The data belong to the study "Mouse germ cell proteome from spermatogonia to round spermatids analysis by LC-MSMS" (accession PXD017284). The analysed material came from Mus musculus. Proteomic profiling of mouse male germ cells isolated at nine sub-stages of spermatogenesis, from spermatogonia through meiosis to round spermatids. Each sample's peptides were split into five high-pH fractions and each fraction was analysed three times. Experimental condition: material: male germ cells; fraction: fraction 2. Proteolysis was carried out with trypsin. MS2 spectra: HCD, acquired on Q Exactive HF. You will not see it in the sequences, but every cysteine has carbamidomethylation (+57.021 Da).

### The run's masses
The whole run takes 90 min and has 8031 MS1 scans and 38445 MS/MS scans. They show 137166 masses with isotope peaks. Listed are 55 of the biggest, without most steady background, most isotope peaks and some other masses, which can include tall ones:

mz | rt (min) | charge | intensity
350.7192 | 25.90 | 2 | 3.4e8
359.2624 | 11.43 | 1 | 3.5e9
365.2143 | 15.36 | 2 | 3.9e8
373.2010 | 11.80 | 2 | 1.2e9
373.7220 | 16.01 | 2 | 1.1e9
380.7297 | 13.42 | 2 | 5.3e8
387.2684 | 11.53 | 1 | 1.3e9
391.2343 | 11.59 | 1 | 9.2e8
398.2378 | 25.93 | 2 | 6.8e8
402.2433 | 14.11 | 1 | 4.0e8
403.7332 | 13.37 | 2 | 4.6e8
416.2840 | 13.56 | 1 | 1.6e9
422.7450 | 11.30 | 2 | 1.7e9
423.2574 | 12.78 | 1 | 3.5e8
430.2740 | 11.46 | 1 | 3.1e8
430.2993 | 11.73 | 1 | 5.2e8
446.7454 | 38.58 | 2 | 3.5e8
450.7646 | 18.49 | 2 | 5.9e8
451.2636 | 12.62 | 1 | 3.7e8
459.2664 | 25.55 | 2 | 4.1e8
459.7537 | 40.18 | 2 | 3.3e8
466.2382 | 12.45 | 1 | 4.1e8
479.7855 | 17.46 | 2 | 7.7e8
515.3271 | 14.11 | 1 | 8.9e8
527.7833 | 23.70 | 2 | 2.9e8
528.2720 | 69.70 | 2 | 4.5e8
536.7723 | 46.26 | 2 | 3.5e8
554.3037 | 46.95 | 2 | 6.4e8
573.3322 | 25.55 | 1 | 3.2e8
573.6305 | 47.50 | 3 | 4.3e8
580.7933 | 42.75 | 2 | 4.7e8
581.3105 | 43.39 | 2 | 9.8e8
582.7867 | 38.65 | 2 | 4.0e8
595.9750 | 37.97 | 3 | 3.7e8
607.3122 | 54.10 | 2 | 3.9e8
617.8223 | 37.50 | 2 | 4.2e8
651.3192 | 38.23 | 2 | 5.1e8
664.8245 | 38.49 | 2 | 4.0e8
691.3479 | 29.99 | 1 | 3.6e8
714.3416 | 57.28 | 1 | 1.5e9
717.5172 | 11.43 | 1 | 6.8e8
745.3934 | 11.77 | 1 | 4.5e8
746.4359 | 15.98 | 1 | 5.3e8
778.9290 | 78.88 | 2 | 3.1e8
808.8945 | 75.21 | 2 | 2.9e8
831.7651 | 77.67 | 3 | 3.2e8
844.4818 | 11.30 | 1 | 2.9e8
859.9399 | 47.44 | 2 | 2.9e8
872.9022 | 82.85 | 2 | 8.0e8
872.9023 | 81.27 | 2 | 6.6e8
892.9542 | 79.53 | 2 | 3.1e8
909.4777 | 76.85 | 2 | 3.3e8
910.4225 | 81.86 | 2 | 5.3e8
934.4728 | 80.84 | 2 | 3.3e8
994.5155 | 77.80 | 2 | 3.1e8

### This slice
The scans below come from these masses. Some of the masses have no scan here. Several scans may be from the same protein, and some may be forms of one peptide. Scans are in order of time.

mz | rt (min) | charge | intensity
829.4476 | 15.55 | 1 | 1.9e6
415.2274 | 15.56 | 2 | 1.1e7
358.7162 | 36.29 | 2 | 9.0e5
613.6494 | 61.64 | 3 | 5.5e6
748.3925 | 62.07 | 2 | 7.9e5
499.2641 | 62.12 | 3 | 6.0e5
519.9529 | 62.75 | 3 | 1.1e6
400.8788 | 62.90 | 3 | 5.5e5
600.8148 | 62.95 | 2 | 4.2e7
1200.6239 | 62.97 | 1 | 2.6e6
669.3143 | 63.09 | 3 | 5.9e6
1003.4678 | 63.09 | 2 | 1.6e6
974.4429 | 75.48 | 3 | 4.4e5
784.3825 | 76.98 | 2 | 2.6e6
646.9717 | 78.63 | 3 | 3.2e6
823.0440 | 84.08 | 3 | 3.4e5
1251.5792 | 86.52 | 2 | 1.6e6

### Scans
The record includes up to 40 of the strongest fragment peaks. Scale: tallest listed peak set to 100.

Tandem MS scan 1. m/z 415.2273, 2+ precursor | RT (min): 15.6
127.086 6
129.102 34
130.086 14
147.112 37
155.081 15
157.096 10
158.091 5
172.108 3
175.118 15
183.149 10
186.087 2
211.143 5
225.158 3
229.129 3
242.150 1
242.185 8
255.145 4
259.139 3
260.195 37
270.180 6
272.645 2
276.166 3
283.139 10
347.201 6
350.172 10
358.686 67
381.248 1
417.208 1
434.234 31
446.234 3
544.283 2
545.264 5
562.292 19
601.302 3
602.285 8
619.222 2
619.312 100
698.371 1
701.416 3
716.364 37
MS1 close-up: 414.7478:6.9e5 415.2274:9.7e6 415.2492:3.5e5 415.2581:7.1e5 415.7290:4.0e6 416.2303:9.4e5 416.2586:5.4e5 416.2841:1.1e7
Ions assigned: 175.118 -> y1, 276.166 -> y2, 347.201 -> y3, 434.234 -> y4, 562.292 -> y5, 619.312 -> y6, 716.364 -> y7, 358.686 -> y7^2+, 211.143 -> b2, 158.091 -> y1-NH3, 259.139 -> y2-NH3, 417.208 -> y4-NH3, 544.283 -> y5-H2O, 545.264 -> y5-NH3, 272.645 -> y5-H2O^2+, 601.302 -> y6-H2O, 602.285 -> y6-NH3, 350.172 -> y7-NH3^2+, 183.149 -> a2, 127.086 -> internal PG-CO, 155.081 -> internal PG, 186.087 -> internal GQ, 283.139 -> internal PGQ
Candidate: LPGQSATR
Posterior probability: 0.99

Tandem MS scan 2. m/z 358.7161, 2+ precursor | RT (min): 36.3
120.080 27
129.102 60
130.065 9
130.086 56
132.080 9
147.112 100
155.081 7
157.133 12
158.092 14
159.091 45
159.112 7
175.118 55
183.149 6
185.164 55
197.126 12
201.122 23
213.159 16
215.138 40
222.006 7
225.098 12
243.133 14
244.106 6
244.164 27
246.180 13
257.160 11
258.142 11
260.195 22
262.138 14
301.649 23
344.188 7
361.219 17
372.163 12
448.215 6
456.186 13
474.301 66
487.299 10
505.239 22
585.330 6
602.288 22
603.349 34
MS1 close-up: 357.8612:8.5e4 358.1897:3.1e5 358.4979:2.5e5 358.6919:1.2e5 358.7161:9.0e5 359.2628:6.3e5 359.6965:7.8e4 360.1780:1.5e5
Ions assigned: no assignments
Candidate: unknown

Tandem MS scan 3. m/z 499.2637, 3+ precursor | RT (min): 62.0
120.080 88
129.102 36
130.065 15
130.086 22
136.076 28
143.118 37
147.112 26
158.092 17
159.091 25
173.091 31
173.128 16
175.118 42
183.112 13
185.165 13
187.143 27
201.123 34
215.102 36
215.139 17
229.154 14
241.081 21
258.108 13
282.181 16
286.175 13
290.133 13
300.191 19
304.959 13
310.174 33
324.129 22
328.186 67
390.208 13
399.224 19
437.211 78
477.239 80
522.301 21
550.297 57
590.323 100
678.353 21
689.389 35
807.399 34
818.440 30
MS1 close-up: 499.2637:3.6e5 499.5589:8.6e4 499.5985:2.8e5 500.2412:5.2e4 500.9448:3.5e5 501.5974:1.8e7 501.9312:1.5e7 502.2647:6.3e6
Ions assigned: 175.118 -> y1, 390.208 -> y3, 477.239 -> y4, 590.323 -> y5, 689.389 -> y6, 818.440 -> y7, 324.129 -> b3, 437.211 -> b4, 550.297 -> b5, 678.353 -> b6, 807.399 -> b7, 158.092 -> y1-NH3, 522.301 -> a5, 173.128 -> internal IS-CO, 183.112 -> internal IS-H2O, 201.123 -> internal IS, 258.108 -> internal QE, 282.181 -> internal VIS-H2O, 300.191 -> internal VIS
Candidate: HN[Deamidated]ALIQEVISQSR
Posterior probability: 0.98

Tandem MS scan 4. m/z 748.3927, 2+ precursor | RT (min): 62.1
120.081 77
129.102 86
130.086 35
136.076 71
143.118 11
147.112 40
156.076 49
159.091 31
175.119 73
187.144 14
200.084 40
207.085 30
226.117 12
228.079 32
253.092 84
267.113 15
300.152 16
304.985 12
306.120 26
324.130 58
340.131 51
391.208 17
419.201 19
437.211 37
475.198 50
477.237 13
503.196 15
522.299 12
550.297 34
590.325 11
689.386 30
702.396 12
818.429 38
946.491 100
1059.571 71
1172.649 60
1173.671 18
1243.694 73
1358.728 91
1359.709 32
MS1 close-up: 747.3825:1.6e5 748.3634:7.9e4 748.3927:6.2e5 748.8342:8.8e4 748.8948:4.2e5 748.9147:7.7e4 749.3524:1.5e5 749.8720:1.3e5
Same neutral mass as scan 3, in a different charge state and at about the same time. Recurring here: scan 3's b3, b4, b5, y1, y4, y5, y6 and y7.
Ions assigned: 175.119 -> y1, 477.237 -> y4, 590.325 -> y5, 689.386 -> y6, 818.429 -> y7, 946.491 -> y8, 1059.571 -> y9, 1172.649 -> y10, 1243.694 -> y11, 1358.728 -> y12, 253.092 -> b2, 324.130 -> b3, 437.211 -> b4, 550.297 -> b5, 306.120 -> b3-H2O, 419.201 -> b4-H2O, 522.299 -> a5, 300.152 -> internal N[Deamidated]AL
Candidate: HN[Deamidated]ALIQEVISQSR
Posterior probability: 0.99

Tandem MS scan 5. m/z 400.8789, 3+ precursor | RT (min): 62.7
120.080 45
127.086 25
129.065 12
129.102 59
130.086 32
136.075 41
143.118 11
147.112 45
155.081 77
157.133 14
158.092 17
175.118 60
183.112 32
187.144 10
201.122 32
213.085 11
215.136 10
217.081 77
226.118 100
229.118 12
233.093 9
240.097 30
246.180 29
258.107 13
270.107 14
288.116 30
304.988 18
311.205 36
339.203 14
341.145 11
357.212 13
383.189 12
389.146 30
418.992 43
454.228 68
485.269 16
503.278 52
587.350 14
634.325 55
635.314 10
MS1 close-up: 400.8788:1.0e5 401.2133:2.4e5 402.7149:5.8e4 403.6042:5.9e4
Ions assigned: 147.112 -> y1, 246.180 -> y2, 503.278 -> y4, 634.325 -> y5, 229.118 -> b2, 383.189 -> b4, 454.228 -> b5, 129.102 -> y1-H2O, 130.086 -> y1-NH3, 357.212 -> y3-NH3, 485.269 -> y4-H2O, 201.122 -> a2, 226.118 -> internal PGA, 270.107 -> internal DPG, 339.203 -> internal PGAI, 341.145 -> internal DPGA, 389.146 -> internal MEQ
Candidate: LDPGAIMEQVK
Posterior probability: 0.99

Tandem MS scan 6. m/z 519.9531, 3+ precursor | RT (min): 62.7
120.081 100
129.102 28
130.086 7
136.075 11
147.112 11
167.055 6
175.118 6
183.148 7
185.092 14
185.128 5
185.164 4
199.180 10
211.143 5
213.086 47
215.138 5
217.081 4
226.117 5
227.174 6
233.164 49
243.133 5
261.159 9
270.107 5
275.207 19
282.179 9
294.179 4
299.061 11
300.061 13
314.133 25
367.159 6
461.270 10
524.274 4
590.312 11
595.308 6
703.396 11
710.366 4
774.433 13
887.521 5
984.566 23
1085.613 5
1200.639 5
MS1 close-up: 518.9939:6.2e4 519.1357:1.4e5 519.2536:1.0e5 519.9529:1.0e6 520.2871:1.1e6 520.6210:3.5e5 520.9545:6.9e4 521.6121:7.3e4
Ions assigned: 147.112 -> y1, 275.207 -> y2, 461.270 -> y4, 590.312 -> y5, 703.396 -> y6, 774.433 -> y7, 887.521 -> y8, 984.566 -> y9, 1085.613 -> y10, 1200.639 -> y11, 261.159 -> b2, 129.102 -> y1-H2O, 130.086 -> y1-NH3, 233.164 -> a2, 183.148 -> internal PL-CO, 185.092 -> internal PD-CO, 185.128 -> internal LA, 211.143 -> internal PL, 213.086 -> internal PD, 215.138 -> internal LE-CO, 217.081 -> internal DT, 243.133 -> internal LE, 282.179 -> internal PLA, 314.133 -> internal PDT, 595.308 -> internal PDTPLA, 120.081 -> imm F
Candidate: LFPDTPLALEAN[Deamidated]KK
Posterior probability: 0.98

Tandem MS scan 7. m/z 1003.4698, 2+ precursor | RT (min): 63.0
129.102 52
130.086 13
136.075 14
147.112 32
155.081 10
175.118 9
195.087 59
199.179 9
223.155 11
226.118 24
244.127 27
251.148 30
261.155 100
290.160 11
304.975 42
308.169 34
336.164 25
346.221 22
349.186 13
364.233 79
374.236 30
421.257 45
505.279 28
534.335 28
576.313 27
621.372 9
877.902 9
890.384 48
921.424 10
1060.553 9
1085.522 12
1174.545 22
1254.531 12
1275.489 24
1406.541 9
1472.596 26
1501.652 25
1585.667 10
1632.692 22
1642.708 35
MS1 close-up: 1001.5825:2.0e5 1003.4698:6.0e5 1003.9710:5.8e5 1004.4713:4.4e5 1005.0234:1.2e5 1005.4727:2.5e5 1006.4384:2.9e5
Ions assigned: 147.112 -> y1, 261.155 -> y2, 374.236 -> y3, 505.279 -> y4, 576.313 -> y5, 921.424 -> y8, 1254.531 -> y11, 1472.596 -> y13, 1585.667 -> y14, 1642.708 -> y15, 890.384 -> y16^2+, 364.233 -> b3, 421.257 -> b4, 534.335 -> b5, 621.372 -> b6, 1085.522 -> b10, 1501.652 -> b14, 1632.692 -> b15, 129.102 -> y1-H2O, 130.086 -> y1-NH3, 244.127 -> y2-NH3, 346.221 -> b3-H2O, 199.179 -> a2, 195.087 -> internal HG, 223.155 -> internal IH-CO, 251.148 -> internal IH, 308.169 -> internal IHG
Candidate: LIHGLSMSMDSEEAMINK
Posterior probability: 0.99

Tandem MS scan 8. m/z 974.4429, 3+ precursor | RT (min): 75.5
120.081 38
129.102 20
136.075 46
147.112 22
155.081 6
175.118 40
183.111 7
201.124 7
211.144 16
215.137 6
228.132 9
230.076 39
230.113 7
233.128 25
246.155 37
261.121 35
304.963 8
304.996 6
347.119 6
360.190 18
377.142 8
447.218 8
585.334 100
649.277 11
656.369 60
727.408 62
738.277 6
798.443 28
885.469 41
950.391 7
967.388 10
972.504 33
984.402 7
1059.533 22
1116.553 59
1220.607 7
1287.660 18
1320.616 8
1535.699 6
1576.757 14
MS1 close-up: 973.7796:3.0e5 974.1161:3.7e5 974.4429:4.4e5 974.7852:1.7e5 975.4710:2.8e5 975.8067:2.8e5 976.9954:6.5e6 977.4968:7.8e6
Ions assigned: 175.118 -> y1, 246.155 -> y2, 585.334 -> y5, 656.369 -> y6, 727.408 -> y7, 798.443 -> y8, 885.469 -> y9, 972.504 -> y10, 1059.533 -> y11, 1116.553 -> y12, 230.076 -> b2, 377.142 -> b3, 984.402 -> b10, 738.277 -> b7-NH3, 967.388 -> b10-NH3, 211.144 -> internal PL, 228.132 -> internal GLG, 230.113 -> internal SAA, 233.128 -> internal PY-CO, 261.121 -> internal PY, 347.119 -> internal SSDG, 360.190 -> internal PYV, 447.218 -> internal PYVS, 649.277 -> internal PYVSSD, 120.081 -> imm F, 136.075 -> imm Y
Candidate: DNFGSSFSAAPYVSSDGLGSSSAAAPLEAR via the M+3 peak
Posterior probability: 0.80
Also possible: DN[Deamidated]FGSSFSAAPYVSSDGLGSSSAAAPLEAR via the M+2 peak, 0.10

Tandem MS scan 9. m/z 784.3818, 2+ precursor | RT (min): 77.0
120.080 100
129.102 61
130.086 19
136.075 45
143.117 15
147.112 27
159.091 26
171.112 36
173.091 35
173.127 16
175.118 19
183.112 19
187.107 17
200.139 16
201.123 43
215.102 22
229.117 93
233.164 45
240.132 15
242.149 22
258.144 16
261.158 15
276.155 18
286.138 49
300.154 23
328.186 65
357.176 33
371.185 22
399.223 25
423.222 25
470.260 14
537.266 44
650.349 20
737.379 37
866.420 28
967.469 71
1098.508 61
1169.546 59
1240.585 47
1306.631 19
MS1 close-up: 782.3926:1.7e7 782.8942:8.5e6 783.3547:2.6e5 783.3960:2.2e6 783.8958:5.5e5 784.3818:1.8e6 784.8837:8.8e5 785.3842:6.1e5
Ions assigned: 147.112 -> y1, 276.155 -> y2, 423.222 -> y3, 537.266 -> y4, 650.349 -> y5, 737.379 -> y6, 866.420 -> y7, 967.469 -> y8, 1098.508 -> y9, 1169.546 -> y10, 1240.585 -> y11, 229.117 -> b2, 328.186 -> b3, 399.223 -> b4, 470.260 -> b5, 129.102 -> y1-H2O, 130.086 -> y1-NH3, 258.144 -> y2-H2O, 201.123 -> a2, 143.117 -> internal VA-CO, 171.112 -> internal VA, 187.107 -> internal DV-CO, 215.102 -> internal DV, 242.149 -> internal VAA, 286.138 -> internal DVA, 357.176 -> internal DVAA, 120.080 -> imm F
Candidate: LDVAAMTESLNFEK
Posterior probability: 0.99

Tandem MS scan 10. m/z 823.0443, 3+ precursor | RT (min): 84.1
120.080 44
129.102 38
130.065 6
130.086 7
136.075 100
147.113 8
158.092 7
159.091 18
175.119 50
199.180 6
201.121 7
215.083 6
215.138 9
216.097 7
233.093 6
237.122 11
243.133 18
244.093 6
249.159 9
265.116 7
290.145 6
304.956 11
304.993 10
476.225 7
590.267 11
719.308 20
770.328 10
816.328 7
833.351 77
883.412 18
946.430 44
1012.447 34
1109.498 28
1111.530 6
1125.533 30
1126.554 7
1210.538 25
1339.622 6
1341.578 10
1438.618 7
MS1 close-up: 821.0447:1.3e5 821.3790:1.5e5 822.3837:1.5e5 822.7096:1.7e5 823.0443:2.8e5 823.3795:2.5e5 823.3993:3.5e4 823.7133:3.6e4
Ions assigned: 175.119 -> y1, 290.145 -> y2, 476.225 -> y3, 590.267 -> y4, 719.308 -> y5, 833.351 -> y6, 946.430 -> y7, 1109.498 -> y8, 1210.538 -> y9, 1341.578 -> y10, 770.328 -> b6, 883.412 -> b7, 1012.447 -> b8, 1125.533 -> b9, 158.092 -> y1-NH3, 816.328 -> y6-NH3, 1339.622 -> b11-H2O, 215.083 -> internal MT-H2O, 215.138 -> internal EL-CO, 216.097 -> internal NE-CO, 233.093 -> internal MT, 237.122 -> internal TY-CO, 243.133 -> internal EL, 244.093 -> internal NE, 265.116 -> internal TY, 120.080 -> imm F, 136.075 -> imm Y, 159.091 -> imm W
Candidate: KYFDSELELMTYINENWDR via the M+1 peak
Posterior probability: 0.99

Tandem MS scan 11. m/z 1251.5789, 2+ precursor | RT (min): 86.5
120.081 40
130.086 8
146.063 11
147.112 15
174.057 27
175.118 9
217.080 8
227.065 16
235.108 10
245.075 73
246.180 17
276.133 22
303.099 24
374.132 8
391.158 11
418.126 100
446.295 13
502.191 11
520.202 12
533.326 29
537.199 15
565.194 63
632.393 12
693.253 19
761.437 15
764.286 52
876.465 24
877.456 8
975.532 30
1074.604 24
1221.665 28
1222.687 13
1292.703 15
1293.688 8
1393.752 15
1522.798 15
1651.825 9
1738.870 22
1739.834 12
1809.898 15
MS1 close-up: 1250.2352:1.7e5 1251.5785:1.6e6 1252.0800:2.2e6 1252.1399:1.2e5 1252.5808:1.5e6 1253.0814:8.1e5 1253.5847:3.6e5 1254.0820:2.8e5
Ions assigned: 147.112 -> y1, 246.180 -> y2, 446.295 -> y4, 533.326 -> y5, 632.393 -> y6, 761.437 -> y7, 876.465 -> y8, 975.532 -> y9, 1074.604 -> y10, 1221.665 -> y11, 1292.703 -> y12, 1393.752 -> y13, 1522.798 -> y14, 1651.825 -> y15, 1738.870 -> y16, 1809.898 -> y17, 174.057 -> b1, 303.099 -> b2, 418.126 -> b3, 565.194 -> b4, 693.253 -> b5, 764.286 -> b6, 130.086 -> y1-NH3, 146.063 -> a1, 537.199 -> a4, 217.080 -> internal SE, 227.065 -> internal ED-H2O, 245.075 -> internal ED, 276.133 -> internal FQ, 391.158 -> internal DFQ, 520.202 -> internal EDFQ, 120.081 -> imm F
Candidate: [Acetyl]-MEDFQASEETAFVVDEVSSIVK
Posterior probability: 0.99

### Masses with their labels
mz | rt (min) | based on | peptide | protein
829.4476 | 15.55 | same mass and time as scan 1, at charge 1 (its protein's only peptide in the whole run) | LPGQSATR | Sars2 (rests on one peptide)
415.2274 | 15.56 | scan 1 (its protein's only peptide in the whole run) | LPGQSATR | Sars2 (rests on one peptide)
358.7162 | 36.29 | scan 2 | unknown | -
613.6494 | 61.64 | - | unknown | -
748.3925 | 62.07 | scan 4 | HN[Deamidated]ALIQEVISQSR | Cul2
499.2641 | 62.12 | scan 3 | HN[Deamidated]ALIQEVISQSR | Cul2
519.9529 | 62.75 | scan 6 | LFPDTPLALEAN[Deamidated]KK | Ilf3
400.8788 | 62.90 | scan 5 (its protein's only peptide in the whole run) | LDPGAIMEQVK | Timm13 (rests on one peptide)
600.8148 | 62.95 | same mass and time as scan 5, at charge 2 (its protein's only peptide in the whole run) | LDPGAIMEQVK | Timm13 (rests on one peptide)
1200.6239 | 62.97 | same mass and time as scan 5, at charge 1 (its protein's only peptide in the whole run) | LDPGAIMEQVK | Timm13 (rests on one peptide)
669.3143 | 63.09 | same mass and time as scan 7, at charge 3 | LIHGLSMSMDSEEAMINK | Cul2
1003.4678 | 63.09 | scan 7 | LIHGLSMSMDSEEAMINK | Cul2
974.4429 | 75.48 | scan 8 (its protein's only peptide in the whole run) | DNFGSSFSAAPYVSSDGLGSSSAAAPLEAR via the M+3 peak (uncertain) | Cdk13 (rests on one peptide)
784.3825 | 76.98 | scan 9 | LDVAAMTESLNFEK | Esrp1
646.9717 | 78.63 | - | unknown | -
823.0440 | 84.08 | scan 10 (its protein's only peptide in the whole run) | KYFDSELELMTYINENWDR via the M+1 peak | Mtf2 (rests on one peptide)
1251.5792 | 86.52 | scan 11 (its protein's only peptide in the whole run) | [Acetyl]-MEDFQASEETAFVVDEVSSIVK | Dynlt1 (rests on one peptide)

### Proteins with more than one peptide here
- Scans 3, 4 and 7: 2 peptides of Cullin-2 (Cul2, Q9D4H8). These scans cover residues 443-460 and 696-708 of its 745 residues.